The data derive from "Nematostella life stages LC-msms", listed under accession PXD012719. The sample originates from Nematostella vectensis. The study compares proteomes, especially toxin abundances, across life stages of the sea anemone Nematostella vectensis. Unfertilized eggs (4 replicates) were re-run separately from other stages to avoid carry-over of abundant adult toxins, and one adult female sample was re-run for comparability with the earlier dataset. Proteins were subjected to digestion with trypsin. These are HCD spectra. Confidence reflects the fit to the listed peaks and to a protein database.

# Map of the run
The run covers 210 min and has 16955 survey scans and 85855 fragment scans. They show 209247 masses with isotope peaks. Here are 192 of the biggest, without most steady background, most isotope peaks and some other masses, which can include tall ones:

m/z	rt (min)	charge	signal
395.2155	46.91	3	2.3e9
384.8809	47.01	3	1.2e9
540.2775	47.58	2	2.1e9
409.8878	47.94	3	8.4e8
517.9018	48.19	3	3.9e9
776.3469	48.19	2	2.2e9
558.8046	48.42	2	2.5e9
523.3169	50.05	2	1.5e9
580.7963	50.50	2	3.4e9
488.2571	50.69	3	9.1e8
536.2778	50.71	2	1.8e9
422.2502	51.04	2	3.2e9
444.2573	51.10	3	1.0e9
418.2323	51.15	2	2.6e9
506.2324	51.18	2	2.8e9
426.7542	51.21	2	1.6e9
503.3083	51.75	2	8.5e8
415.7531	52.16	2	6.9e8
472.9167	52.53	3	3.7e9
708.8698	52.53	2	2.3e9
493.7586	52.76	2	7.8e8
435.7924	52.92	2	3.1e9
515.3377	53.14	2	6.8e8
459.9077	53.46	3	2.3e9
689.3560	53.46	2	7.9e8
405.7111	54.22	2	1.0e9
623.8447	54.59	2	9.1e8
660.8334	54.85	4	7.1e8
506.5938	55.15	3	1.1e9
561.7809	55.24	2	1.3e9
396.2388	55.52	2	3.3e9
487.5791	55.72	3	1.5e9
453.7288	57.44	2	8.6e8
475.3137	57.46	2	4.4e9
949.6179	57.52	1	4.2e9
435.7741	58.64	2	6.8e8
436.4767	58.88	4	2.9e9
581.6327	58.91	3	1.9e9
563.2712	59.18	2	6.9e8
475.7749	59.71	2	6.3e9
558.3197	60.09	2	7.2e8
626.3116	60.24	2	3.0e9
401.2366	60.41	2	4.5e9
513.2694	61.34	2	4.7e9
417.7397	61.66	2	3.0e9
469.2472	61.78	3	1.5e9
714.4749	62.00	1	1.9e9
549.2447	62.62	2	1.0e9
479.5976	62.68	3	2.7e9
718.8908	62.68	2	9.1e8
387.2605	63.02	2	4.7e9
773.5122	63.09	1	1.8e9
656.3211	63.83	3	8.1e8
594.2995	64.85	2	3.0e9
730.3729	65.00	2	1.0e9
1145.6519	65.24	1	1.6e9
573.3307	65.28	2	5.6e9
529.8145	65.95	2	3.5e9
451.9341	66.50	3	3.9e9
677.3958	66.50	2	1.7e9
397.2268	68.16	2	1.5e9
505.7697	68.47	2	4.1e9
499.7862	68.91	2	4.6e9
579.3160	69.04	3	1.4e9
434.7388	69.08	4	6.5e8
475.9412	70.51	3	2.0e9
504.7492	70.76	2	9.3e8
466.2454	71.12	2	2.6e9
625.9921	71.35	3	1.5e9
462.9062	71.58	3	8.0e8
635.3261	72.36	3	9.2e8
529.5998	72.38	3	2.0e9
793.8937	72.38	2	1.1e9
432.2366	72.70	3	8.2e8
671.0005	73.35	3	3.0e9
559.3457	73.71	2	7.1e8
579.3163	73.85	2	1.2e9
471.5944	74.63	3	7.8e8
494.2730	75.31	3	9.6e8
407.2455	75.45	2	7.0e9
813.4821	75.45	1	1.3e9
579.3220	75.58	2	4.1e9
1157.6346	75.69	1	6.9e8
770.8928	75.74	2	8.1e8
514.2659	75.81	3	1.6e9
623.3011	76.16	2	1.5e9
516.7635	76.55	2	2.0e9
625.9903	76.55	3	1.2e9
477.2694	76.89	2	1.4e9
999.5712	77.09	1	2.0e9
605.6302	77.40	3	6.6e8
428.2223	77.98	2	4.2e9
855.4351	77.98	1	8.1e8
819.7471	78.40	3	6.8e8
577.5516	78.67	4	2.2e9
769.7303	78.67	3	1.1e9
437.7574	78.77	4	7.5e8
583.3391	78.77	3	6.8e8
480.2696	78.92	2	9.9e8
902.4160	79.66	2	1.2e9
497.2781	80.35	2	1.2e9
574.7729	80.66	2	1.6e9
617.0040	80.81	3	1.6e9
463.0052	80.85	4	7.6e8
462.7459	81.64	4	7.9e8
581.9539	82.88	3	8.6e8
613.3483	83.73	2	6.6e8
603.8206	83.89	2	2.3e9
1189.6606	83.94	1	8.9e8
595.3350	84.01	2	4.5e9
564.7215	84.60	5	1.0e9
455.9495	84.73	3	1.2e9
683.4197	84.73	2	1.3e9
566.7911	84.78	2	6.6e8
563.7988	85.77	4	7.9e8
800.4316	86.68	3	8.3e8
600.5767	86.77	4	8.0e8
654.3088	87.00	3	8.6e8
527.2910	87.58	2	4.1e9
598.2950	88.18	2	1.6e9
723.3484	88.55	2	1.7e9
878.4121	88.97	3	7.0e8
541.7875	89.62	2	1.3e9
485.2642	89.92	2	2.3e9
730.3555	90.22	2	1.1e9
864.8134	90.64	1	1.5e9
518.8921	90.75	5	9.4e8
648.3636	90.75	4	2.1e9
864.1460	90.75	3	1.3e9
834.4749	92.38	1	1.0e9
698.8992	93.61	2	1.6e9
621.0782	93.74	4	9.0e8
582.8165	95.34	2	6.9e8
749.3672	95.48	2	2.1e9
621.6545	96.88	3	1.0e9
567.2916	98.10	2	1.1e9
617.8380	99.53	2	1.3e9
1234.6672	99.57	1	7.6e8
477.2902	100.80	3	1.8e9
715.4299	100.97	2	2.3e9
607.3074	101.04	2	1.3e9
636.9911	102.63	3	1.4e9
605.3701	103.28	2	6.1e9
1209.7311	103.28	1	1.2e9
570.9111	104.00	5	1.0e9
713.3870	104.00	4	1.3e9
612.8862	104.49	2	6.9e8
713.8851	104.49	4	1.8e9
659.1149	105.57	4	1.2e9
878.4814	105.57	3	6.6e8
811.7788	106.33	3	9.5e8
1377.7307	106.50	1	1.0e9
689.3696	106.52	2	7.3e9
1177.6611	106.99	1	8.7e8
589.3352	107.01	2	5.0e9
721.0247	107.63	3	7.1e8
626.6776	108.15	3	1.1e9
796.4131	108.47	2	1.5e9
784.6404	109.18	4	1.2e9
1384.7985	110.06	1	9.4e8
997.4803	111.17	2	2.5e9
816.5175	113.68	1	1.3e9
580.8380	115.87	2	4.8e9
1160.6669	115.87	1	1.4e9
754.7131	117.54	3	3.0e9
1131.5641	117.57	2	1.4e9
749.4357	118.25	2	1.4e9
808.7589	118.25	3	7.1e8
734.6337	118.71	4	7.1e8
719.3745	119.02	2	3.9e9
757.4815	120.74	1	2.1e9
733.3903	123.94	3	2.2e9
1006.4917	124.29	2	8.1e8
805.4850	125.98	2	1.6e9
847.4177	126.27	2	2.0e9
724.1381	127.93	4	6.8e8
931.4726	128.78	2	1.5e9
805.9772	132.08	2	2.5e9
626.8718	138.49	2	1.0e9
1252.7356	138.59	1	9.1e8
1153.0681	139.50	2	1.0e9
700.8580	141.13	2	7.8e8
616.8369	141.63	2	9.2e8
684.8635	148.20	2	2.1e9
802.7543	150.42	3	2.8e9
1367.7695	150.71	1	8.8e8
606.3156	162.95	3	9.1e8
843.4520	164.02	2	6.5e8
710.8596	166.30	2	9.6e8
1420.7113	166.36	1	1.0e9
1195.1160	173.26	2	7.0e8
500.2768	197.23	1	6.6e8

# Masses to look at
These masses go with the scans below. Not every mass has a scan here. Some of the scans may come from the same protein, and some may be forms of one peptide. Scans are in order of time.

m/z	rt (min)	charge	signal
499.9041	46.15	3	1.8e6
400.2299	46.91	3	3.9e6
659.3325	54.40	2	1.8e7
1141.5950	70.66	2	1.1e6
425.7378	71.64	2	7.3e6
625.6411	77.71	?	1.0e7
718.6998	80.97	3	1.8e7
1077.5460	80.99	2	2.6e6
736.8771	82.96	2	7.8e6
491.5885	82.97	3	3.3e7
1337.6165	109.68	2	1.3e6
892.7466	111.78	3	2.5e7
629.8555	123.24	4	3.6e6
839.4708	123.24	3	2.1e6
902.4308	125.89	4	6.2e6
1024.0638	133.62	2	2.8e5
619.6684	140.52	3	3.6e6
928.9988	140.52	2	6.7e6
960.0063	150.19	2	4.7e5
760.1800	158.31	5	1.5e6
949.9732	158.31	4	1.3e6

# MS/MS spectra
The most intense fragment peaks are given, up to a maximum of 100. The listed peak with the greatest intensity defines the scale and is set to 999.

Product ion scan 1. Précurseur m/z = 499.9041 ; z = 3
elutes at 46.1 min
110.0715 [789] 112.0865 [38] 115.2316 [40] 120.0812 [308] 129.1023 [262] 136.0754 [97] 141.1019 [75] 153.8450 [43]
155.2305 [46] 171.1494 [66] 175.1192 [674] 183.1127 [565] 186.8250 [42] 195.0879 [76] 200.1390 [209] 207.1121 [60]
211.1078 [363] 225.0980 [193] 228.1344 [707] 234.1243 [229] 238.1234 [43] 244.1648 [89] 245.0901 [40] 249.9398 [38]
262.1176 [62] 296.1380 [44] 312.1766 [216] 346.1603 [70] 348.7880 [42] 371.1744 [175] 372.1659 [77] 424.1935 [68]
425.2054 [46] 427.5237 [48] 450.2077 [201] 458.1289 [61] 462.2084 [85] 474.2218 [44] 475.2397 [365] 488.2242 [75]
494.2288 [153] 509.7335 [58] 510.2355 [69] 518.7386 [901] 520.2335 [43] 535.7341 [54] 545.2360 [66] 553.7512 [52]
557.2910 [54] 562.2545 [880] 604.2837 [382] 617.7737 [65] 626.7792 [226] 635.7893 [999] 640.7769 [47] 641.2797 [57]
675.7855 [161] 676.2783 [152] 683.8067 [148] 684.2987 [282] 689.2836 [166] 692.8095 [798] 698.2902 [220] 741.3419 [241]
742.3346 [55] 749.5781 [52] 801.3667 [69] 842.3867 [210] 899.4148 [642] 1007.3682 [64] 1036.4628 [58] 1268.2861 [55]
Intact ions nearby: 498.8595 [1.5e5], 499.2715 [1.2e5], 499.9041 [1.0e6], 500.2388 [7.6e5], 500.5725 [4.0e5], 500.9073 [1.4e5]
Assignments: 175.1192 y1 +R, 312.1766 y2 +H, 475.2397 y3 +Y, 238.1234 y3^2+, 604.2837 y4 +E, 741.3419 y5 +H, 371.1744 y5^2+, 842.3867 y6 +T, 899.4148 y7 +G, 450.2077 y7^2+, 1036.4628 y8 +H, 518.7386 y8^2+, 562.2545 y9^2+ +S, 635.7893 y10^2+ +F, 424.1935 y10^3+, 692.8095 y11^2+ +N, 462.2084 y11^3+, 228.1344 b2 +LN, 509.7335 y8-H2O^2+, 626.7792 y10-H2O^2+, 683.8067 y11-H2O^2+, 684.2987 y11-NH3^2+, 211.1078 b2-NH3, 200.1390 a2, 494.2288 precursor-NH3^3+, 195.0879 int. HG, 225.0980 int. SH, 234.1243 int. NF-CO, 262.1176 int. NF, 372.1659 int. FSH, 110.0715 immonium H, 112.0865 immonium R-NH3, 120.0812 immonium F, 136.0754 immonium Y, 510.2355 y8-H2O^2+ M+1
Sequences that fit:
- LNFSHGTHEYHR | 99%
Source protein: Pyruvate kinase (NEMVEDRAFT_v1g157664, A7RER9)

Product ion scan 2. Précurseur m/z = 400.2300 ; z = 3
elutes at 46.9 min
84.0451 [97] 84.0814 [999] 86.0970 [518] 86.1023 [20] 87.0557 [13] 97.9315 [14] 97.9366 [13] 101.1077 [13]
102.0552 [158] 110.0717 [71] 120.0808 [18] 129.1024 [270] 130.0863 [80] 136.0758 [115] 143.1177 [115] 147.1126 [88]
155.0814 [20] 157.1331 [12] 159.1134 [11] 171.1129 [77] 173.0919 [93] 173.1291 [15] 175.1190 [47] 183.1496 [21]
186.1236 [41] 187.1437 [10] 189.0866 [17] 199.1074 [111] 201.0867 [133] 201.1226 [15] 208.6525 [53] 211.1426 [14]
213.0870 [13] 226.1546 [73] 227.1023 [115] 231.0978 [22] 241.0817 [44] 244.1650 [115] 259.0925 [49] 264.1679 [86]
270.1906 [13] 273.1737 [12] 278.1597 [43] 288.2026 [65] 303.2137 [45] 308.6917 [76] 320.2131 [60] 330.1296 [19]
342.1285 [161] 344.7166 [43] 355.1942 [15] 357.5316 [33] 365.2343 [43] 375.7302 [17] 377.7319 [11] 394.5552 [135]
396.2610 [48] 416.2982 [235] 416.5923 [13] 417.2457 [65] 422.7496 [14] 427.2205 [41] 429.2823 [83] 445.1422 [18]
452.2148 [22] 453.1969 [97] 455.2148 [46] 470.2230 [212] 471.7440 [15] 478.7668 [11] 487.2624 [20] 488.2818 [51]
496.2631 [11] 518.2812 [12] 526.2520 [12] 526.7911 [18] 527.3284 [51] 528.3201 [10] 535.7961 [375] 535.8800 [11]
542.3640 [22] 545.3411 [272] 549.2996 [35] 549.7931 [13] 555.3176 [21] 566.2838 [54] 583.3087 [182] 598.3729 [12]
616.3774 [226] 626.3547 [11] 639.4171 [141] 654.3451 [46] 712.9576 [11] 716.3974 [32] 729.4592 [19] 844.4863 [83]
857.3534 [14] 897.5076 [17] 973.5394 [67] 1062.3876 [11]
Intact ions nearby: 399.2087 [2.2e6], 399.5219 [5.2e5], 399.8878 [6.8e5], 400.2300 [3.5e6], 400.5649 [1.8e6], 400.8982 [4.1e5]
Assignments: 147.1126 y1 +K, 303.2137 y2 +R, 416.2982 y3 +I, 208.6525 y3^2+, 545.3411 y4 +E, 273.1737 y4^2+, 616.3774 y5 +A, 308.6917 y5^2+, 729.4592 y6 +I, 365.2343 y6^2+, 844.4863 y7 +D, 422.7496 y7^2+, 973.5394 y8 +E, 535.7961 y9^2+ +P, 357.5316 y9^3+, 226.1546 b2 +KP, 355.1942 b3 +E, 470.2230 b4 +D, 583.3087 b5 +I, 654.3451 b6 +A, 526.7911 b9^2+ +EIR, 129.1024 y1-H2O, 130.0863 y1-NH3, 527.3284 y4-H2O, 528.3201 y4-NH3, 264.1679 y4-H2O^2+, 598.3729 y5-H2O, 452.2148 b4-H2O, 453.1969 b4-NH3, 227.1023 b4-NH3^2+, 566.2838 b5-NH3, 518.2812 b9-NH3^2+, 101.1077 a1, 626.3547 a6, 394.5552 precursor-NH3^3+, 173.0919 int. AE-CO, 201.0867 int. AE, 270.1906 int. IR, 342.1285 int. PED, 455.2148 int. PEDI, 526.2520 int. PEDIA, 84.0451 immonium E-H2O, 84.0814 immonium K-NH3, 86.0970 immonium L/I, 102.0552 immonium E
Sequences that fit:
- KPEDIAEIRK | 99%
Source protein: Pyruvate kinase (NEMVEDRAFT_v1g157664, A7RER9)

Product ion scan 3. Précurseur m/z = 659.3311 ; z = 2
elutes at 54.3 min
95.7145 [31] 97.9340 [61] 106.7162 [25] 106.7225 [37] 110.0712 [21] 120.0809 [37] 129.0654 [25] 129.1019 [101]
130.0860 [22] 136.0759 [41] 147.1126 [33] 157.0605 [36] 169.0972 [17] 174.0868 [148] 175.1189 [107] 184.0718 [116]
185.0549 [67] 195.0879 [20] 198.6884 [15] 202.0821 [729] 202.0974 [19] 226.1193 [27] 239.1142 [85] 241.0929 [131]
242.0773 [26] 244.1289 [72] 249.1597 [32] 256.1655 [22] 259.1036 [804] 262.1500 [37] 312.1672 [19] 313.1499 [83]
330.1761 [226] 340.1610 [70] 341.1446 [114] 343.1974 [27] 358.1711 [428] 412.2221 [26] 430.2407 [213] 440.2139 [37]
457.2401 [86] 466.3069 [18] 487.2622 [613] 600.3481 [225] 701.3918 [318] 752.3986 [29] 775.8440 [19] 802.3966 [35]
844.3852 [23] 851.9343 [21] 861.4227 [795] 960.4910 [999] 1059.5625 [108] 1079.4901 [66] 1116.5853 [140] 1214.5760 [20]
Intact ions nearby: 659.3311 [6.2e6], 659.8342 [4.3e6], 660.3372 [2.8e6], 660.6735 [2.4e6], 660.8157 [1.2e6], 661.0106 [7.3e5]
Assignments: 175.1189 y1 +R, 262.1500 y2 +S, 430.2407 y4 +PA, 487.2622 y5 +G, 600.3481 y6 +I, 701.3918 y7 +T, 861.4227 y8 +C[+57.0215], 960.4910 y9 +V, 1059.5625 y10 +V, 1116.5853 y11 +G, 202.0821 b2 +NS, 259.1036 b3 +G, 358.1711 b4 +V, 457.2401 b5 +V, 184.0718 b2-H2O, 185.0549 b2-NH3, 241.0929 b3-H2O, 242.0773 b3-NH3, 340.1610 b4-H2O, 341.1446 b4-NH3, 440.2139 b5-NH3, 174.0868 a2, 330.1761 a4, 169.0972 int. PA, 226.1193 int. GPA, 244.1289 int. SGV, 256.1655 int. GVV, 313.1499 int. GPAS, 343.1974 int. SGVV
Sequences that fit:
- NSGVVC[+57.0215]TIGPASR | 99%
Source protein: Pyruvate kinase (NEMVEDRAFT_v1g157664, A7RER9)

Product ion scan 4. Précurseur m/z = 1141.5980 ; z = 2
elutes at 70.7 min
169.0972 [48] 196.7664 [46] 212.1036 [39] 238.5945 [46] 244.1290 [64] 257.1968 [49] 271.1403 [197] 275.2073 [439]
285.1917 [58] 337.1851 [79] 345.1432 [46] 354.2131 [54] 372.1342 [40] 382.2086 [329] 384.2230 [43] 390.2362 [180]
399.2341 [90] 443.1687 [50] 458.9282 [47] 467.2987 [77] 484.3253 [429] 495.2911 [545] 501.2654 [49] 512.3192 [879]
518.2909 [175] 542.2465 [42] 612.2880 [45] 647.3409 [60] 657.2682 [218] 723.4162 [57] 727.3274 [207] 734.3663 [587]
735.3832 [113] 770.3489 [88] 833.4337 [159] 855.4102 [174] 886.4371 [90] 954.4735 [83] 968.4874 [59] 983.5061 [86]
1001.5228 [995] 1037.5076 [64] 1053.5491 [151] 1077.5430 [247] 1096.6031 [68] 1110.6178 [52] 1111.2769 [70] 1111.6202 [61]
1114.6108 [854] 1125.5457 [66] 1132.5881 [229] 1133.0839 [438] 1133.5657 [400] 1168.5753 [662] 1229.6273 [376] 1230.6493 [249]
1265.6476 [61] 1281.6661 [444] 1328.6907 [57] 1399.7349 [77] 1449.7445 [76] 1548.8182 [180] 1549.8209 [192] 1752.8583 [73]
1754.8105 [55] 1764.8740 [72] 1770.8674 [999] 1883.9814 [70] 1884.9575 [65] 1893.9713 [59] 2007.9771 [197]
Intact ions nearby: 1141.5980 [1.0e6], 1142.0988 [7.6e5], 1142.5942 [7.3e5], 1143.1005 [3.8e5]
Assignments: 275.2073 y2 +KK, 390.2362 y3 +D, 518.2909 y4 +Q, 647.3409 y5 +E, 734.3663 y6 +S, 833.4337 y7 +V, 1001.5228 y9 +PA, 1114.6108 y10 +L, 1229.6273 y11 +D, 1328.6907 y12 +V, 1399.7349 y13 +A, 1770.8674 y16 +PNC[+57.0215], 1077.5430 y20^2+, 285.1917 b3 +KGV, 399.2341 b4 +N, 512.3192 b5 +L, 723.4162 b7 +PN, 954.4735 b9 +C[+57.0215]A, 1053.5491 b10 +V, 1168.5753 b11 +D, 1281.6661 b12 +L, 1449.7445 b14 +PA, 1548.8182 b15 +V, 1764.8740 b17 +SE, 2007.9771 b19 +QD, 501.2654 y4-NH3, 983.5061 y9-H2O, 1096.6031 y10-H2O, 1752.8583 y16-H2O, 169.0972 b2-NH3, 382.2086 b4-NH3, 495.2911 b5-NH3, 257.1968 a3, 484.3253 a5, 1132.5881 precursor-H2O^2+, 1133.0839 precursor-NH3^2+, 212.1036 int. PN, 244.1290 int. DK, 271.1403 int. GVN, 372.1342 int. PNC[+57.0215], 384.2230 int. GVNL, 443.1687 int. PNC[+57.0215]A, 657.2682 int. PNC[+57.0215]AVD, 1549.8209 b15 M+1
Sequences that fit:
- KGVNLPNC[+57.0215]AVDLPAVSEQDKK | 99%
Source protein: Pyruvate kinase (NEMVEDRAFT_v1g157664, A7RER9)

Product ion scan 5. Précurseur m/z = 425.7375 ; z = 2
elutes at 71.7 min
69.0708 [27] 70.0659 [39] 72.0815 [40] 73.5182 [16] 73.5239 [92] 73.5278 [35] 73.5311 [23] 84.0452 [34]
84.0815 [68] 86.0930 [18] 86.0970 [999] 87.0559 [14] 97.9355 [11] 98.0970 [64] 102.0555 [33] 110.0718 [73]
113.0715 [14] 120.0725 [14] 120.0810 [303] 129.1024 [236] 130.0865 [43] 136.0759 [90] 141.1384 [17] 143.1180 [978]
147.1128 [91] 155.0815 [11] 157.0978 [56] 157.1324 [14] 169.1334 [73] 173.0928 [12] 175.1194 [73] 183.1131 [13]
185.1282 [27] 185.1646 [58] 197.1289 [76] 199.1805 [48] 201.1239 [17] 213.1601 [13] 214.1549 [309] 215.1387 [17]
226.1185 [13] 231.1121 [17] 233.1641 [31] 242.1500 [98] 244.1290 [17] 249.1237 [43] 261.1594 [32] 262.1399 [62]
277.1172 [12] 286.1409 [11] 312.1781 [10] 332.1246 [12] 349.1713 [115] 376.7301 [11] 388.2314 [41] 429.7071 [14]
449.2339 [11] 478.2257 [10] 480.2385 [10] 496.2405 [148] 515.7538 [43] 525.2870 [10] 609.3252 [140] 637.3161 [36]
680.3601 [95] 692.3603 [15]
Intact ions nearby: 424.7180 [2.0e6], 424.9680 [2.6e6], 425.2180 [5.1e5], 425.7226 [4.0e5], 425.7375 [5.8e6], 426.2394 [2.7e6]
Assignments: 147.1128 y1 +K, 262.1399 y2 +D, 496.2405 y4 +YA, 609.3252 y5 +L, 242.1500 b2 +QI, 129.1024 y1-H2O, 130.0865 y1-NH3, 244.1290 y2-H2O, 478.2257 y4-H2O, 214.1549 a2, 84.0452 immonium Q-NH3, 84.0815 immonium K-NH3, 86.0970 immonium L/I, 136.0759 immonium Y
Sequences that fit:
- QILYADK | 80%
Source protein: Gamma-sarcoglycan (NEMVEDRAFT_v1g246044, A7SLK0), if the peptide is right

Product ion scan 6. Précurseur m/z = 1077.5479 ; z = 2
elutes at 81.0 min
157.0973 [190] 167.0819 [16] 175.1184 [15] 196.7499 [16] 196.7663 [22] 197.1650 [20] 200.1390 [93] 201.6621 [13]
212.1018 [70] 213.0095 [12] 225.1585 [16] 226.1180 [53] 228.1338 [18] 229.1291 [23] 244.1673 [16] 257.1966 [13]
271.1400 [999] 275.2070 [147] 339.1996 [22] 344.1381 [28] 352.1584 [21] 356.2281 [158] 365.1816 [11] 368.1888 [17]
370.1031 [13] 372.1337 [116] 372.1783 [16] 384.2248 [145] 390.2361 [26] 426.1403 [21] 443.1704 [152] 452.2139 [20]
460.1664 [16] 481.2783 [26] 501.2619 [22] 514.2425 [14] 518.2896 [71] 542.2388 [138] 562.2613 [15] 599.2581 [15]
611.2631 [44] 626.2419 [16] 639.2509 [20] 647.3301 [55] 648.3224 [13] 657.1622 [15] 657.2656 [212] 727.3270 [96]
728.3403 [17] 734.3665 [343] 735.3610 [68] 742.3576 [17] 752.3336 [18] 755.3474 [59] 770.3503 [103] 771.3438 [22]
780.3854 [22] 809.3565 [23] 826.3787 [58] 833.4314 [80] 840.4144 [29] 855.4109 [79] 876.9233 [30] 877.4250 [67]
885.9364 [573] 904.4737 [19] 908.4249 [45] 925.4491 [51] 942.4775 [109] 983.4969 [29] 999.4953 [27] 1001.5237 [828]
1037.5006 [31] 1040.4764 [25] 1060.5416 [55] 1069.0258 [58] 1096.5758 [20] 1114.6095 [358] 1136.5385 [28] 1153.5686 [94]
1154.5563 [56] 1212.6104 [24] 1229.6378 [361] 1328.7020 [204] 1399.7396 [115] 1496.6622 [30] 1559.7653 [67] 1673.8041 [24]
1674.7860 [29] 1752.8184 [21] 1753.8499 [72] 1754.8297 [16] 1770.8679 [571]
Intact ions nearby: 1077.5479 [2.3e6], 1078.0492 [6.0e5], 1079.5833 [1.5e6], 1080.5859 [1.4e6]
Against scan 4, this peptide measures about 128.10 Da lighter. Shared peaks include that scan's y6, y7, y9, y10, y11, y12, y13 and y16. Moved by the same mass: scan 4's b3 to 157.0973 (b2 here), b4 to 271.1400 (b3 here), b5 to 384.2248 (b4 here), b9 to 826.3787 (b8 here), b10 to 925.4491 (b9 here).
Assignments: 275.2070 y2 +KK, 390.2361 y3 +D, 518.2896 y4 +Q, 647.3301 y5 +E, 734.3665 y6 +S, 833.4314 y7 +V, 904.4737 y8 +A, 1001.5237 y9 +P, 1114.6095 y10 +L, 1229.6378 y11 +D, 1328.7020 y12 +V, 1399.7396 y13 +A, 1559.7653 y14 +C[+57.0215], 780.3854 y14^2+, 1673.8041 y15 +N, 1770.8679 y16 +P, 885.9364 y16^2+, 942.4775 y17^2+ +L, 999.4953 y18^2+ +N, 157.0973 b2 +GV, 271.1400 b3 +N, 384.2248 b4 +L, 481.2783 b5 +P, 755.3474 b7 +NC[+57.0215], 826.3787 b8 +A, 925.4491 b9 +V, 1040.4764 b10 +D, 1153.5686 b11 +L, 257.1966 y2-H2O, 501.2619 y4-NH3, 983.4969 y9-H2O, 1212.6104 y11-NH3, 1753.8499 y16-NH3, 876.9233 y16-H2O^2+, 877.4250 y16-NH3^2+, 809.3565 b8-NH3, 908.4249 b9-NH3, 1136.5385 b11-NH3, 356.2281 a4, 1069.0258 precursor-NH3^2+, 200.1390 int. NL-CO, 212.1018 int. PN, 228.1338 int. NL, 372.1337 int. PNC[+57.0215], 443.1704 int. PNC[+57.0215]A, 460.1664 int. SEQD, 542.2388 int. PNC[+57.0215]AV, 657.2656 int. PNC[+57.0215]AVD
Sequences that fit:
- GVNLPNC[+57.0215]AVDLPAVSEQDKK | 99%
Source protein: Pyruvate kinase (NEMVEDRAFT_v1g157664, A7RER9)

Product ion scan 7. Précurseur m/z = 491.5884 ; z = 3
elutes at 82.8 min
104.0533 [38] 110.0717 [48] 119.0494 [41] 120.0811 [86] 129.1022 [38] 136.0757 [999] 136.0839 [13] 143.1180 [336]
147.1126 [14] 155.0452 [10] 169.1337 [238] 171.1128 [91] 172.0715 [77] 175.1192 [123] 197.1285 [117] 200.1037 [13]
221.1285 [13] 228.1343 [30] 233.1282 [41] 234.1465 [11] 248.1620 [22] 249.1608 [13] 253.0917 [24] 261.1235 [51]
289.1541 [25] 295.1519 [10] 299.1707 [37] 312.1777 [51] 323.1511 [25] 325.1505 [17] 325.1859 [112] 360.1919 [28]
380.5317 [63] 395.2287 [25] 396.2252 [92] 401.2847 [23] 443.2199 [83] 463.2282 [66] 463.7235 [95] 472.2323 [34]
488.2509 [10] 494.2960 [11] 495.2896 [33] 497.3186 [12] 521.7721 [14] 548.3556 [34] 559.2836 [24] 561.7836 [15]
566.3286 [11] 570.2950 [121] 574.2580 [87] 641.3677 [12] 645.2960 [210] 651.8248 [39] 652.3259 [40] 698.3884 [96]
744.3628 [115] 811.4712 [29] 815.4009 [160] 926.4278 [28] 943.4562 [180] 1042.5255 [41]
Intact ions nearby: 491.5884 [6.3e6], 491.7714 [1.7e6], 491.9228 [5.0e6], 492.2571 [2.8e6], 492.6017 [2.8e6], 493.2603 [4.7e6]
Assignments: 175.1192 y1 +R, 312.1777 y2 +H, 443.2199 y3 +M, 574.2580 y4 +M, 645.2960 y5 +A, 323.1511 y5^2+, 744.3628 y6 +V, 815.4009 y7 +A, 943.4562 y8 +Q, 472.2323 y8^2+, 1042.5255 y9 +V, 521.7721 y9^2+, 570.2950 y10^2+ +P, 380.5317 y10^3+, 651.8248 y11^2+ +Y, 171.1128 b2 +GL, 295.1519 y2-NH3, 926.4278 y8-NH3, 463.7235 y8-NH3^2+, 561.7836 y10-NH3^2+, 143.1180 a2, 169.1337 int. PV-CO, 197.1285 int. PV, 200.1037 int. QA, 228.1343 int. VQ, 233.1282 int. YP-CO, 261.1235 int. YP, 299.1707 int. VQA, 325.1859 int. PVQ, 360.1919 int. YPV, 396.2252 int. PVQA, 488.2509 int. YPVQ, 495.2896 int. PVQAV, 566.3286 int. PVQAVA, 104.0533 immonium M, 110.0717 immonium H, 136.0757 immonium Y, 652.3259 y11^2+ M+1
Sequences that fit:
- GLYPVQAVAMMHR | 99%
Source protein: Pyruvate kinase (NEMVEDRAFT_v1g157664, A7RER9)

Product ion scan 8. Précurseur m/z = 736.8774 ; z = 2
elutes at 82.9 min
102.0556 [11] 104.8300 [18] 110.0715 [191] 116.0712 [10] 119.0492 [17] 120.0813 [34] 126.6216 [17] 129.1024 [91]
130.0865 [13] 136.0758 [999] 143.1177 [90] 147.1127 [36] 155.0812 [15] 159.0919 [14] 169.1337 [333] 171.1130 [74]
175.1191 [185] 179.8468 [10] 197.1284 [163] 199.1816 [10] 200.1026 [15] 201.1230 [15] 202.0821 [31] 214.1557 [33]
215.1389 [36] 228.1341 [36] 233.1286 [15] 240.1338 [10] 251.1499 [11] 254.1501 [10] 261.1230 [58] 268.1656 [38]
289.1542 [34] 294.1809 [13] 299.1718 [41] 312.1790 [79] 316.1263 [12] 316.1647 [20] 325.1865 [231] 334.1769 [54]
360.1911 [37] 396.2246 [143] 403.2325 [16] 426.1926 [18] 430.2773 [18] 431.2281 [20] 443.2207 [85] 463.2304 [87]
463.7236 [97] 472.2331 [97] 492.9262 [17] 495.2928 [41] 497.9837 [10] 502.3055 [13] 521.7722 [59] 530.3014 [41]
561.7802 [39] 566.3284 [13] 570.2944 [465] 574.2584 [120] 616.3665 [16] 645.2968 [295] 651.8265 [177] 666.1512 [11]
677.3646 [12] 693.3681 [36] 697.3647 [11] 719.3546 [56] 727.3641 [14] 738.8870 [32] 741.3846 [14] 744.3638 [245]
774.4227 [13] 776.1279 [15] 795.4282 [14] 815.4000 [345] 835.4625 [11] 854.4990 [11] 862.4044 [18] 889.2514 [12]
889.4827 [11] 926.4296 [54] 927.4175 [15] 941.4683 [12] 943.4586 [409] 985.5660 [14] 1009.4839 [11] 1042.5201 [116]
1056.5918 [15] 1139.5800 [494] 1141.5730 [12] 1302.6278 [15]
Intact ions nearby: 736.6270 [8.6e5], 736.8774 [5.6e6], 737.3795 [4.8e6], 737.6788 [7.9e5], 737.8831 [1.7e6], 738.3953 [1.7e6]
The same neutral mass as scan 7, at another charge and at about the same time. Shared peaks include scan 7's y6, y7, y8, y8^2+, y9, y9^2+, y10^2+ and y11^2+.
Assignments: 175.1191 y1 +R, 312.1790 y2 +H, 443.2207 y3 +M, 574.2584 y4 +M, 645.2968 y5 +A, 744.3638 y6 +V, 815.4000 y7 +A, 943.4586 y8 +Q, 472.2331 y8^2+, 1042.5201 y9 +V, 521.7722 y9^2+, 1139.5800 y10 +P, 570.2944 y10^2+, 651.8265 y11^2+ +Y, 171.1130 b2 +GL, 334.1769 b3 +Y, 431.2281 b4 +P, 530.3014 b5 +V, 426.1926 y3-NH3, 926.4296 y8-NH3, 463.7236 y8-NH3^2+, 561.7802 y10-NH3^2+, 316.1647 b3-H2O, 143.1177 a2, 403.2325 a4, 502.3055 a5, 169.1337 int. PV-CO, 197.1284 int. PV, 200.1026 int. QA, 228.1341 int. VQ, 233.1286 int. YP-CO, 261.1230 int. YP, 299.1718 int. VQA, 325.1865 int. PVQ, 360.1911 int. YPV, 396.2246 int. PVQA, 495.2928 int. PVQAV, 566.3284 int. PVQAVA, 110.0715 immonium H, 136.0758 immonium Y
Sequences that fit:
- GLYPVQAVAMMHR | 99%
Source protein: Pyruvate kinase (NEMVEDRAFT_v1g157664, A7RER9)

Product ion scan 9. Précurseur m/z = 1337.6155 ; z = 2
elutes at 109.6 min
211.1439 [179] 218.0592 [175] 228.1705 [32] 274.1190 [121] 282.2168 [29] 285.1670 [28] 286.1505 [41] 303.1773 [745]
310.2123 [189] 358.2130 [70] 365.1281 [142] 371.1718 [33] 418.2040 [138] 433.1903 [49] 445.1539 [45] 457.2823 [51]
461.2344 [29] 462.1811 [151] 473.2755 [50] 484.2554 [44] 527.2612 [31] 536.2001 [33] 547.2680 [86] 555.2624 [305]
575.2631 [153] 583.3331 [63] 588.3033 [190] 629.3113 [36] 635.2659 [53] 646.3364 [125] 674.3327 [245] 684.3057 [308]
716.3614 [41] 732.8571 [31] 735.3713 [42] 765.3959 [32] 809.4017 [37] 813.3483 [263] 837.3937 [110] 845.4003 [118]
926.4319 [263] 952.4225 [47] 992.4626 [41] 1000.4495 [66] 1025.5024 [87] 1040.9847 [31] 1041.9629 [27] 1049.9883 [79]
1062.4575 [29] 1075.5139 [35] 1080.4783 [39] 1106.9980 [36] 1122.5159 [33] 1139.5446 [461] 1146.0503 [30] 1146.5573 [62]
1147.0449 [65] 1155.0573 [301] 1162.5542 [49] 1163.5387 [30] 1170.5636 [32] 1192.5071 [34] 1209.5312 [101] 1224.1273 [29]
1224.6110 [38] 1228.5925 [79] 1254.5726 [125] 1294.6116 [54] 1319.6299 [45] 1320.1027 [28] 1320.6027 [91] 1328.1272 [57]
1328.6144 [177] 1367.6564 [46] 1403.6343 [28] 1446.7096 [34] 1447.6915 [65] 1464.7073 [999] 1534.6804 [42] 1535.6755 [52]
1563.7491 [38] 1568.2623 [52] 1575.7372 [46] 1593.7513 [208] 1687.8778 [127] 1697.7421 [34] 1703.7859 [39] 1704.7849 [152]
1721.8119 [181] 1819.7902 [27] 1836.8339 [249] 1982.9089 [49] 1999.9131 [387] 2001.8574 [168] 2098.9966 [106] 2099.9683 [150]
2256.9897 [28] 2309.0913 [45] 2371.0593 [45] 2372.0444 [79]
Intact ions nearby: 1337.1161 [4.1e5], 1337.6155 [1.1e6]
Assignments: 303.1773 y2 +QR, 418.2040 y3 +D, 555.2624 y4 +H, 684.3057 y5 +E, 813.3483 y6 +E, 926.4319 y7 +L, 1025.5024 y8 +V, 1139.5446 y9 +N, 1254.5726 y10 +D, 1367.6564 y11 +L, 1464.7073 y12 +P, 732.8571 y12^2+, 1593.7513 y13 +E, 1721.8119 y14 +Q, 1836.8339 y15 +D, 1999.9131 y16 +Y, 1000.4495 y16^2+, 1049.9883 y17^2+ +V, 2309.0913 y19 +PI, 1155.0573 y19^2+, 1228.5925 y20^2+ +F, 218.0592 b2 +GC[+57.0215], 365.1281 b3 +F, 462.1811 b4 +P, 575.2631 b5 +I, 674.3327 b6 +V, 837.3937 b7 +Y, 952.4225 b8 +D, 1080.4783 b9 +Q, 1209.5312 b10 +E, 1534.6804 b13 +PLD, 2371.0593 b20, 285.1670 y2-H2O, 286.1505 y2-NH3, 1122.5159 y9-NH3, 1446.7096 y12-H2O, 1447.6915 y12-NH3, 1575.7372 y13-H2O, 1703.7859 y14-H2O, 1704.7849 y14-NH3, 1040.9847 y17-H2O^2+, 1146.0503 y19-H2O^2+, 1192.5071 b10-NH3, 547.2680 a5, 646.3364 a6, 809.4017 a7, 1328.6144 precursor-NH3^2+, 211.1439 int. PI, 310.2123 int. PIV, 358.2130 int. FPI, 457.2823 int. FPIV, 473.2755 int. PIVY, 536.2001 int. YDQE, 588.3033 int. PIVYD, 716.3614 int. PIVYDQ, 1146.5573 y19-H2O^2+ M+1, 1535.6755 b13 M+1, 2372.0444 b20 M+1
Sequences that fit:
- GC[+57.0215]FPIVYDQEPLDNVLEEHDQR with an M+1 precursor | 99%
Source protein: Pyruvate kinase (NEMVEDRAFT_v1g157664, A7RER9)

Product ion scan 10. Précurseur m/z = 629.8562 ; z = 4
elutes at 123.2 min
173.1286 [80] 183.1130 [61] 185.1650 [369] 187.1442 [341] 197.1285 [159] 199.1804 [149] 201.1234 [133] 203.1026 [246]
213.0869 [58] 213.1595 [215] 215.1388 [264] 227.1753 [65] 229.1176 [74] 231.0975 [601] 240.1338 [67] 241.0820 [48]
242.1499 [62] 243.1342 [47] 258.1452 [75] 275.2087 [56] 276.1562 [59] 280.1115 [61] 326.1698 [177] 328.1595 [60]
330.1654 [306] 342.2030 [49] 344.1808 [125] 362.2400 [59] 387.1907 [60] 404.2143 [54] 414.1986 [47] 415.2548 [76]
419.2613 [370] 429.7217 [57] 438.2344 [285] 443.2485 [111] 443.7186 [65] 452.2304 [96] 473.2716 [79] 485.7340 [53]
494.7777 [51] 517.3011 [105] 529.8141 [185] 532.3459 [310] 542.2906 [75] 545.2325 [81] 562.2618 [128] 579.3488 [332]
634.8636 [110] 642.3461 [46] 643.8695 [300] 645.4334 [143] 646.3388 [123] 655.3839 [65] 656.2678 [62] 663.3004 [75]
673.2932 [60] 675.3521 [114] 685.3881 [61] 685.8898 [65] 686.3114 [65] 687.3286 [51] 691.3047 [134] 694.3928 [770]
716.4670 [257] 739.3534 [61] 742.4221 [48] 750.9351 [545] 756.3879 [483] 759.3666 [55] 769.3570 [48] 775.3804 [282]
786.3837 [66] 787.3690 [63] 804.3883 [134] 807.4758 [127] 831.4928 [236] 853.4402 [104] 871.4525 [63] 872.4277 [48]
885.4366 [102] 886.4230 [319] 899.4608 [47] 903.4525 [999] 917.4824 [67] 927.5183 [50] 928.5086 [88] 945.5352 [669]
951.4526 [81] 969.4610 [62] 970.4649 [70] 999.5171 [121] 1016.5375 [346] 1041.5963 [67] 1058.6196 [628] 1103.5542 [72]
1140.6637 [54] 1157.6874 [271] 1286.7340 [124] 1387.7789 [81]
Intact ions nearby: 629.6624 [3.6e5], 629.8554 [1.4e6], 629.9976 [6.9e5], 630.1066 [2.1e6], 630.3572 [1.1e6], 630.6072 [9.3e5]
Assignments: 275.2087 y2 +KK, 362.2400 y3 +S, 419.2613 y4 +G, 532.3459 y5 +L, 645.4334 y6 +L, 716.4670 y7 +A, 831.4928 y8 +D, 945.5352 y9 +N, 473.2716 y9^2+, 1058.6196 y10 +L, 529.8141 y10^2+, 1157.6874 y11 +V, 579.3488 y11^2+, 1286.7340 y12 +E, 643.8695 y12^2+, 1387.7789 y13 +T, 694.3928 y13^2+, 750.9351 y14^2+ +I, 807.4758 y15^2+ +L, 213.1595 b2 +VL, 342.2030 b3 +E, 642.3461 b6 +KGD, 756.3879 b7 +N, 903.4525 b8 +F, 452.2304 b8^2+, 1016.5375 b9 +L, 927.5183 y9-H2O, 928.5086 y9-NH3, 1041.5963 y10-NH3, 1140.6637 y11-NH3, 634.8636 y12-H2O^2+, 685.3881 y13-H2O^2+, 742.4221 y14-NH3^2+, 886.4230 b8-NH3, 443.7186 b8-NH3^2+, 999.5171 b9-NH3, 185.1650 a2, 187.1442 int. IT-CO, 197.1285 int. IT-H2O, 199.1804 int. LI-CO, 201.1234 int. EV-CO, 203.1026 int. TE-CO, 213.0869 int. TE-H2O, 215.1388 int. IT, 227.1753 int. LI, 229.1176 int. EV, 231.0975 int. TE, 240.1338 int. EK-H2O, 243.1342 int. LE, 258.1452 int. EK, 326.1698 int. ITE-H2O, 330.1654 int. TEV, 344.1808 int. ITE, 414.1986 int. LNDA, 443.2485 int. ITEV, 685.8898 y13-H2O^2+ M+1
Sequences that fit:
- VLEKGDNFLITEVLNDALLGSKK | 99%
Source protein: Pyruvate kinase (NEMVEDRAFT_v1g157664, A7RER9)

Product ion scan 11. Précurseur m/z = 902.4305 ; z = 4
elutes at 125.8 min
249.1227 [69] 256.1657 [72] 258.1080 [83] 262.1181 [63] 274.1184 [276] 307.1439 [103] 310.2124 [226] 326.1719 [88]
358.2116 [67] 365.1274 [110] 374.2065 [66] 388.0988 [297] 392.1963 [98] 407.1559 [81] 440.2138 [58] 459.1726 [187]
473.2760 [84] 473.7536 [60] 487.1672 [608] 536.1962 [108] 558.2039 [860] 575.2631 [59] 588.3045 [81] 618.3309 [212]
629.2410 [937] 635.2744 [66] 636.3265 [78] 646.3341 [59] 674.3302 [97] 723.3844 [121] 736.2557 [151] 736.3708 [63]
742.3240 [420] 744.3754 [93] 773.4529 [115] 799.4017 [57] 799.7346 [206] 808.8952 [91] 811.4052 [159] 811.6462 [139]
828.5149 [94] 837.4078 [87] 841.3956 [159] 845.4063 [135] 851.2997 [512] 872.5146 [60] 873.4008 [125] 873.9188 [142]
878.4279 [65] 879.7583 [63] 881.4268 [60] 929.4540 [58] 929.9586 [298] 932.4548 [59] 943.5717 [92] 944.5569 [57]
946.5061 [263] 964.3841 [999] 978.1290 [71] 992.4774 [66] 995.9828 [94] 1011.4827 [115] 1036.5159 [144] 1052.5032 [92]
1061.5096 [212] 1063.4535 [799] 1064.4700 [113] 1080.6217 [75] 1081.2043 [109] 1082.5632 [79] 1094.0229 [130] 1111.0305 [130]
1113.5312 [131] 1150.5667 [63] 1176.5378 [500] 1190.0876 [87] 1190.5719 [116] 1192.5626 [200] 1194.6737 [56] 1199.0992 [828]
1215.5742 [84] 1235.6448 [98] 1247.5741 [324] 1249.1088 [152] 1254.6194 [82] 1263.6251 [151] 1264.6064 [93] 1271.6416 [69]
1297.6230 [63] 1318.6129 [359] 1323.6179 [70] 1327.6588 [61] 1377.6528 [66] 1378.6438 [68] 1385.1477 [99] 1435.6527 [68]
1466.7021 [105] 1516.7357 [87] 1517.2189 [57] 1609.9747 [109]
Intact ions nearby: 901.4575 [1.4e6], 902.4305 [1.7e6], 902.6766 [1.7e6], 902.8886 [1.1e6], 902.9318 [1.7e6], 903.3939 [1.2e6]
Assignments: 392.1963 y4, 723.3844 y7 +FAL, 1235.6448 y11, 618.3309 y11^2+, 744.3754 y13^2+ +HD, 808.8952 y14^2+ +E, 929.9586 y16^2+ +LE, 1036.5159 y18^2+ +NV, 1094.0229 y19^2+ +D, 1150.5667 y20^2+ +L, 1199.0992 y21^2+ +P, 799.7346 y21^3+, 1263.6251 y22^2+ +E, 1327.6588 y23^2+ +Q, 1385.1477 y24^2+ +D, 1466.7021 y25^2+ +Y, 978.1290 y25^3+, 1081.2043 y28^3+ +PIV, 365.1274 b3 +GC[+57.0215]F, 575.2631 b5 +PI, 674.3302 b6 +V, 837.4078 b7 +Y, 1190.0876 y21-H2O^2+, 1190.5719 y21-NH3^2+, 1254.6194 y22-H2O^2+, 1063.4535 b9-NH3, 646.3341 a6, 310.2124 int. PIV, 326.1719 int. PLD, 358.2116 int. FPI, 407.1559 int. YDQ, 440.2138 int. PLDN, 473.2760 int. PIVY, 536.1962 int. YDQE, 588.3045 int. PIVYD
Sequences that fit:
- GC[+57.0215]FPIVYDQEPLDNVLEEHDQRLDFALGMGK with an M+1 precursor | 95%
Source protein: Pyruvate kinase (NEMVEDRAFT_v1g157664, A7RER9)

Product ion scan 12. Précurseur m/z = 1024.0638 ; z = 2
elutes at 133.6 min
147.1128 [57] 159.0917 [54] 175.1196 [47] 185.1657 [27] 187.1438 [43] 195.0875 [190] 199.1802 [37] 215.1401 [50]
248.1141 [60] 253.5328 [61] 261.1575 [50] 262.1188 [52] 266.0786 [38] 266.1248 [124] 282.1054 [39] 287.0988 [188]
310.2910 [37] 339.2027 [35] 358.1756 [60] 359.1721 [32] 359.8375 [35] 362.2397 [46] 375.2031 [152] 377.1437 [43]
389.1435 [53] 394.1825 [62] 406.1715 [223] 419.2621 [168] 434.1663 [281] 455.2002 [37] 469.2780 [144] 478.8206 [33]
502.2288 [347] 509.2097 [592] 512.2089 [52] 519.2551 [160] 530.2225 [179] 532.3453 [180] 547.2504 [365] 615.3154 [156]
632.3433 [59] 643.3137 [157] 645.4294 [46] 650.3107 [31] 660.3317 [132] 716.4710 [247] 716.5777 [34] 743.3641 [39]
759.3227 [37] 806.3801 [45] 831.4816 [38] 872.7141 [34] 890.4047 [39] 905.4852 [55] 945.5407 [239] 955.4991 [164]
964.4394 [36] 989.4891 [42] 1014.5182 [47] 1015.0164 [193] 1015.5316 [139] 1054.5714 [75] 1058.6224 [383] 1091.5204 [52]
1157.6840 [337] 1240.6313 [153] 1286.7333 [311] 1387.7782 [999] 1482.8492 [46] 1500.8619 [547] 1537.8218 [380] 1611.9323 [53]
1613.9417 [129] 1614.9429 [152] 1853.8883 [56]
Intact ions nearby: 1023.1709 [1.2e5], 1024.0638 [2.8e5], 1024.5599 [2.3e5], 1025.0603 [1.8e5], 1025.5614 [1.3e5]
Against scan 10, this peptide measures about 469.28 Da lighter. Recurring here: scan 10's y5, y6, y7, y9, y10, y11, y12 and y13. Moved by the same mass: scan 10's b7 to 287.0988 (b3 here), b8 to 434.1663 (b4 here), b9 to 547.2504 (b5 here).
Assignments: 147.1128 y1 +K, 362.2397 y3 +SK, 419.2621 y4 +G, 532.3453 y5 +L, 645.4294 y6 +L, 716.4710 y7 +A, 945.5407 y9 +ND, 1058.6224 y10 +L, 1157.6840 y11 +V, 1286.7333 y12 +E, 1387.7782 y13 +T, 1500.8619 y14 +I, 1613.9417 y15 +L, 287.0988 b3 +GDN, 434.1663 b4 +F, 547.2504 b5 +L, 660.3317 b6 +I, 989.4891 b9 +TEV, 1482.8492 y14-H2O, 530.2225 b5-NH3, 643.3137 b6-NH3, 743.3641 b7-H2O, 406.1715 a4, 519.2551 a5, 632.3433 a6, 1015.5316 precursor-NH3^2+, 187.1438 int. IT-CO, 215.1401 int. IT, 261.1575 int. FL, 262.1188 int. NF, 375.2031 int. NFL, 377.1437 int. DNF, 1614.9429 y15 M+1
Sequences that fit:
- GDNFLITEVLNDALLGSKK | 90%
Source protein: Pyruvate kinase (NEMVEDRAFT_v1g157664, A7RER9)

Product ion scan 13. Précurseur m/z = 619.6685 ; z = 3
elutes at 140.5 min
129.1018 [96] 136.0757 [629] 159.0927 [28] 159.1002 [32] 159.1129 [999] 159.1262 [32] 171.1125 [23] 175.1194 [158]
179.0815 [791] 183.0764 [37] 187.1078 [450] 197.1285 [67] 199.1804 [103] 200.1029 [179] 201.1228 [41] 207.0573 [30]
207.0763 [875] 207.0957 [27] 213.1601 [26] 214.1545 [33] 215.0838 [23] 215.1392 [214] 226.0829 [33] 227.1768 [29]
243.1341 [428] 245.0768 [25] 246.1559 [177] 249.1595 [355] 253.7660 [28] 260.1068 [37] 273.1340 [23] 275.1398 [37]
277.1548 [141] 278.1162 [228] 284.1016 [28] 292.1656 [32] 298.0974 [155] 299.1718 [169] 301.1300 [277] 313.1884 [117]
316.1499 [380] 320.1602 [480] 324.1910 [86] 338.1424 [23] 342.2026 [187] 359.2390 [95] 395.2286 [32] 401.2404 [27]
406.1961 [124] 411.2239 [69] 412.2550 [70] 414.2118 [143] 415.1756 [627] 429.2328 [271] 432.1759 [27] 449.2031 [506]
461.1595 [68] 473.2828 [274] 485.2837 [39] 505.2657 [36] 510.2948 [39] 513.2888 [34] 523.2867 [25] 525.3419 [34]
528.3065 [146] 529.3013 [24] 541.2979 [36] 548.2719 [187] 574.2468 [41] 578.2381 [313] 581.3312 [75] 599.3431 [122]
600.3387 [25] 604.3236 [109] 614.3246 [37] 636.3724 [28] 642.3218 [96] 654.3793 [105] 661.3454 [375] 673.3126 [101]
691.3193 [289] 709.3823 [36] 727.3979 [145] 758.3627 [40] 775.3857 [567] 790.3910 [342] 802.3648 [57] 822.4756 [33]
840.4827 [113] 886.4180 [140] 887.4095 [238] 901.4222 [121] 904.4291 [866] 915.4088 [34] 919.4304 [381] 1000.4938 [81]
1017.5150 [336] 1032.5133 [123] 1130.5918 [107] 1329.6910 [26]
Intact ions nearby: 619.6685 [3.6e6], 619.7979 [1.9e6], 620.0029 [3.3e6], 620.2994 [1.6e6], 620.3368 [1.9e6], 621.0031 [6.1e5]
Assignments: 175.1194 y1 +R, 246.1559 y2 +A, 359.2390 y3 +I, 473.2828 y4 +N, 604.3236 y5 +M, 661.3454 y6 +G, 775.3857 y7 +N, 904.4291 y8 +E, 1017.5150 y9 +I, 1130.5918 y10 +L, 1329.6910 y12 +AQ, 187.1078 b2 +SV, 316.1499 b3 +E, 429.2328 b4 +I, 528.3065 b5 +V, 599.3431 b6 +A, 727.3979 b7 +Q, 840.4827 b8 +L, 758.3627 y7-NH3, 886.4180 y8-H2O, 887.4095 y8-NH3, 1000.4938 y9-NH3, 411.2239 b4-H2O, 510.2948 b5-H2O, 581.3312 b6-H2O, 709.3823 b7-H2O, 822.4756 b8-H2O, 159.1129 a2, 401.2404 a4, 299.1718 int. VAQ, 313.1884 int. AQL, 324.1910 int. VEI-H2O, 342.2026 int. VEI, 412.2550 int. IVAQ
Sequences that fit:
- SVEIVAQLIENGMNIAR | 99%
Source protein: Pyruvate kinase (NEMVEDRAFT_v1g157664, A7RER9)

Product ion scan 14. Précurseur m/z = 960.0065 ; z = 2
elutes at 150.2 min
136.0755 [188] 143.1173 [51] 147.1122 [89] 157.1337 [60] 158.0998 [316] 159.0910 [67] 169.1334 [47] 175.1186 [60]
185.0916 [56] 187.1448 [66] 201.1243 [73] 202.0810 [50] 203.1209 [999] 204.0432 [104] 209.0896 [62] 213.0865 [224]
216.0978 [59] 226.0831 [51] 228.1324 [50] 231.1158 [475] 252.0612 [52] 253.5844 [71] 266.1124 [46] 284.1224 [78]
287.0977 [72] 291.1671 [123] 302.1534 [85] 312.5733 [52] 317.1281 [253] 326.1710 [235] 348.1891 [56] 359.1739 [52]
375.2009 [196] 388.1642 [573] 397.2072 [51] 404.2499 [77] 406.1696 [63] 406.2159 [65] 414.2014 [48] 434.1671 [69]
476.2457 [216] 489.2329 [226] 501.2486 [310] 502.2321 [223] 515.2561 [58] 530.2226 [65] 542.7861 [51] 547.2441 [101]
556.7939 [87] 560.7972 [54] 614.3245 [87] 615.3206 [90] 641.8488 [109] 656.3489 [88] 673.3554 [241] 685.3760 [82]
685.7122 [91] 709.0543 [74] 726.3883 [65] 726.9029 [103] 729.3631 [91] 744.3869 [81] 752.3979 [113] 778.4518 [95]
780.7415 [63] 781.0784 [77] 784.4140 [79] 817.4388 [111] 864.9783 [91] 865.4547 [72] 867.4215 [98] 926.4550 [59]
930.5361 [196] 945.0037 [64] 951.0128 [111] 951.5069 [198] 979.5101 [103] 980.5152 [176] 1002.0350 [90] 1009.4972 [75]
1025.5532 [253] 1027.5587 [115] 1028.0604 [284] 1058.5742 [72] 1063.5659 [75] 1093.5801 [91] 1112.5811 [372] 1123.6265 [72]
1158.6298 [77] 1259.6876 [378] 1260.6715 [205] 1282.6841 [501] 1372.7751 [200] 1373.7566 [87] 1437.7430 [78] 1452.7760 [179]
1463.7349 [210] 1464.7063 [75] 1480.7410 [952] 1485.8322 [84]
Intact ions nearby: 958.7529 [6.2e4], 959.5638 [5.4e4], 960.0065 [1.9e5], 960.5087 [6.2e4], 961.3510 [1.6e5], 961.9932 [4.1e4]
Relative to scan 12, this peptide measures about 128.11 Da lighter. The peaks in common include that scan's b3, b4, b5 and y1. Moved by the same mass: that scan's y9 to 817.4388 (y8 here), y12 to 1158.6298 (y11 here), y13 to 1259.6876 (y12 here), y14 to 1372.7751 (y13 here), y15 to 1485.8322 (y14 here).
Assignments: 147.1122 y1 +K, 291.1671 y3 +GS, 404.2499 y4 +L, 817.4388 y8, 930.5361 y9 +L, 1158.6298 y11 +EV, 1259.6876 y12 +T, 1372.7751 y13 +I, 1485.8322 y14 +L, 287.0977 b3 +GDN, 434.1671 b4 +F, 547.2441 b5 +L, 685.3760 y7-H2O, 864.9783 y16-H2O^2+, 530.2226 b5-NH3, 406.1696 a4, 951.0128 precursor-H2O^2+, 951.5069 precursor-NH3^2+
Sequences that fit:
- GDNFLITEVLNDALLGSK | 90%
Source protein: Pyruvate kinase (NEMVEDRAFT_v1g157664, A7RER9)

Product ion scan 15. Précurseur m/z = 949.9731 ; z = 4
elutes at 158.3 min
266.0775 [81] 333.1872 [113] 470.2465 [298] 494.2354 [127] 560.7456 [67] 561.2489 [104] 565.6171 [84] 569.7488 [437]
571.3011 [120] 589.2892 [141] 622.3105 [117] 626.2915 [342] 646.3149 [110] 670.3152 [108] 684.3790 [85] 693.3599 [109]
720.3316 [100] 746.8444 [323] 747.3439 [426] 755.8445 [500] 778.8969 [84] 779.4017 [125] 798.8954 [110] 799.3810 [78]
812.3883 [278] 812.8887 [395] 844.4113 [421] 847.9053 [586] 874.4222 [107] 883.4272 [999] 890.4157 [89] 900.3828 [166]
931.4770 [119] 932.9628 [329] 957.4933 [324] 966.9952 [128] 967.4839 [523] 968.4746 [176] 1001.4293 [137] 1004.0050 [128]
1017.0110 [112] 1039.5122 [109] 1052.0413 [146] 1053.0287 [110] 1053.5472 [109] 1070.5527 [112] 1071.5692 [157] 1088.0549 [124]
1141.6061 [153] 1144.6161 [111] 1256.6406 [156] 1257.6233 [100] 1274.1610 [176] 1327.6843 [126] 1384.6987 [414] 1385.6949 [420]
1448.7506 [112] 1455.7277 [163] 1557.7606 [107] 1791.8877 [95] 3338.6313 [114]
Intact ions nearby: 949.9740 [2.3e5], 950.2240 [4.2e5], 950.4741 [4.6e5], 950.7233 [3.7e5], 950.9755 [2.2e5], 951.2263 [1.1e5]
Assignments: 333.1872 y3 +TGR, 470.2465 y4 +H, 571.3011 y5 +T, 684.3790 y6 +L, 844.4113 y7 +C[+57.0215], 957.4933 y8 +I, 1141.6061 y10 +AI, 1256.6406 y11 +D, 1327.6843 y12 +A, 1384.6987 y13 +G, 1455.7277 y14 +A, 778.8969 y15^2+ +T, 931.4770 y18^2+ +ASF, 966.9952 y19^2+ +A, 1052.0413 y21^2+ +AV, 494.2354 b4, 900.3828 b8, 1001.4293 b9 +T, 569.7488 b10^2+ +H, 626.2915 b11^2+ +I, 720.3316 b13^2+ +ST, 755.8445 b14^2+ +A, 812.3883 b15^2+ +I, 847.9053 b16^2+ +A, 565.6171 b16^3+, 883.4272 b17^2+ +A, 589.2892 b17^3+, 932.9628 b18^2+ +V, 622.3105 b18^3+, 968.4746 b19^2+ +A, 1004.0050 b20^2+ +A, 1053.5472 y9-NH3, 560.7456 b10-H2O^2+, 746.8444 b14-H2O^2+, 747.3439 b14-NH3^2+, 874.4222 b17-H2O^2+, 779.4017 y15^2+ M+1, 812.8887 b15^2+ M+1, 1385.6949 y13 M+1
Sequences that fit:
- HNLEGYADTHISTAIAAVAASFTAGADAIIC[+57.0215]LTHTGR | 99%
Source protein: Pyruvate kinase (NEMVEDRAFT_v1g157664, A7RER9)

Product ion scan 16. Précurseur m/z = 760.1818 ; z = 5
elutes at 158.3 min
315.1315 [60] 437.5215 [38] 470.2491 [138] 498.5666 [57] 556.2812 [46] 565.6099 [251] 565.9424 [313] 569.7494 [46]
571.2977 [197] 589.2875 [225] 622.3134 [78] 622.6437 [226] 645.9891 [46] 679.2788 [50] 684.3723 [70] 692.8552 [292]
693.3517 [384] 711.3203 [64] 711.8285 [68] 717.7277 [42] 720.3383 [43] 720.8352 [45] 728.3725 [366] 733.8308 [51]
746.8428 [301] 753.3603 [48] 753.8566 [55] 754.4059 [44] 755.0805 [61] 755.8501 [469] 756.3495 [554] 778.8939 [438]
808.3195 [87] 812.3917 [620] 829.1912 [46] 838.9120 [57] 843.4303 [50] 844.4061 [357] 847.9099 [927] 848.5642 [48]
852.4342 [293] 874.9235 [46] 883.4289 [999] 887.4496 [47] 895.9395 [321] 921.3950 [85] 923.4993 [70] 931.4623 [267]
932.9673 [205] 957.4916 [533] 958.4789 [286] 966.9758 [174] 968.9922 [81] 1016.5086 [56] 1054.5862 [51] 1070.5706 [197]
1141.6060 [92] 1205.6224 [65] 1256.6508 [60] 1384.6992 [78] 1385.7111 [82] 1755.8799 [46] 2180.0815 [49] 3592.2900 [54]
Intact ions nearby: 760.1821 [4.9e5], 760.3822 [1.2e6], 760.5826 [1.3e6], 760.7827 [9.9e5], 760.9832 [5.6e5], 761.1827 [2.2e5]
Same neutral mass as scan 15, in a different charge state and at about the same time. Shared peaks include that scan's y7, y8, y10, y11, y13, y15^2+, y18^2+ and y19^2+.
Assignments: 470.2491 y4, 571.2977 y5 +T, 684.3723 y6 +L, 844.4061 y7 +C[+57.0215], 957.4916 y8 +I, 1070.5706 y9 +I, 1141.6060 y10 +A, 1256.6508 y11 +D, 1384.6992 y13 +GA, 692.8552 y13^2+, 728.3725 y14^2+ +A, 778.8939 y15^2+ +T, 852.4342 y16^2+ +F, 895.9395 y17^2+ +S, 931.4623 y18^2+ +A, 966.9758 y19^2+ +A, 1016.5086 y20^2+ +V, 569.7494 b10^2+, 720.3383 b13^2+ +IST, 755.8501 b14^2+ +A, 812.3917 b15^2+ +I, 847.9099 b16^2+ +A, 565.6099 b16^3+, 883.4289 b17^2+ +A, 589.2875 b17^3+, 932.9673 b18^2+ +V, 622.3134 b18^3+, 645.9891 b19^3+ +A, 843.4303 y16-H2O^2+, 887.4496 y17-NH3^2+, 958.4789 y19-NH3^2+, 711.3203 b13-H2O^2+, 711.8285 b13-NH3^2+, 746.8428 b14-H2O^2+, 838.9120 b16-H2O^2+, 874.9235 b17-NH3^2+, 315.1315 int. AGAD, 565.9424 b16^3+ M+1, 693.3517 y13^2+ M+1, 720.8352 b13^2+ M+1, 756.3495 b14^2+ M+1, 1385.7111 y13 M+1
Sequences that fit:
- HNLEGYADTHISTAIAAVAASFTAGADAIIC[+57.0215]LTHTGR | 99%
Source protein: Pyruvate kinase (NEMVEDRAFT_v1g157664, A7RER9)

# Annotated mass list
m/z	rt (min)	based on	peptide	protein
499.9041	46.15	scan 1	LNFSHGTHEYHR	Pyruvate kinase (A7RER9)
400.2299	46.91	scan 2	KPEDIAEIRK	Pyruvate kinase (A7RER9)
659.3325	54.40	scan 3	NSGVVC[+57.0215]TIGPASR	Pyruvate kinase (A7RER9)
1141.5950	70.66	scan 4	KGVNLPNC[+57.0215]AVDLPAVSEQDKK	Pyruvate kinase (A7RER9)
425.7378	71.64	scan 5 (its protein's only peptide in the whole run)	QILYADK (uncertain)	Gamma-sarcoglycan (A7SLK0), if the peptide is right (rests on one peptide)
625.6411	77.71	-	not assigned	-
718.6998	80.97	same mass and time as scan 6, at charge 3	GVNLPNC[+57.0215]AVDLPAVSEQDKK	Pyruvate kinase (A7RER9)
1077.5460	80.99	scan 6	GVNLPNC[+57.0215]AVDLPAVSEQDKK	Pyruvate kinase (A7RER9)
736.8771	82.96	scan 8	GLYPVQAVAMMHR	Pyruvate kinase (A7RER9)
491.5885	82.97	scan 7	GLYPVQAVAMMHR	Pyruvate kinase (A7RER9)
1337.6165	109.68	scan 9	GC[+57.0215]FPIVYDQEPLDNVLEEHDQR with an M+1 precursor	Pyruvate kinase (A7RER9)
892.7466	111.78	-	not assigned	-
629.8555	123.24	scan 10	VLEKGDNFLITEVLNDALLGSKK	Pyruvate kinase (A7RER9)
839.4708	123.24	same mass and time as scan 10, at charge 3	VLEKGDNFLITEVLNDALLGSKK	Pyruvate kinase (A7RER9)
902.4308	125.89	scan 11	GC[+57.0215]FPIVYDQEPLDNVLEEHDQRLDFALGMGK with an M+1 precursor	Pyruvate kinase (A7RER9)
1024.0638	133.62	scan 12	GDNFLITEVLNDALLGSKK	Pyruvate kinase (A7RER9)
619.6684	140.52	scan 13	SVEIVAQLIENGMNIAR	Pyruvate kinase (A7RER9)
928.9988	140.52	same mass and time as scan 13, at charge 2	SVEIVAQLIENGMNIAR	Pyruvate kinase (A7RER9)
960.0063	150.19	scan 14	GDNFLITEVLNDALLGSK	Pyruvate kinase (A7RER9)
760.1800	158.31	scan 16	HNLEGYADTHISTAIAAVAASFTAGADAIIC[+57.0215]LTHTGR	Pyruvate kinase (A7RER9)
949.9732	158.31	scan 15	HNLEGYADTHISTAIAAVAASFTAGADAIIC[+57.0215]LTHTGR	Pyruvate kinase (A7RER9)

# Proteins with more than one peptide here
- Scans 1, 2, 3, 4, 6, 7, 8, 9, 10, 11, 12, 13, 14, 15 and 16: 13 peptides of Pyruvate kinase (NEMVEDRAFT_v1g157664, A7RER9). These scans cover residues 47-88, 180-222, 242-251, 363-375, 395-431 and 463-493 of its 556 residues.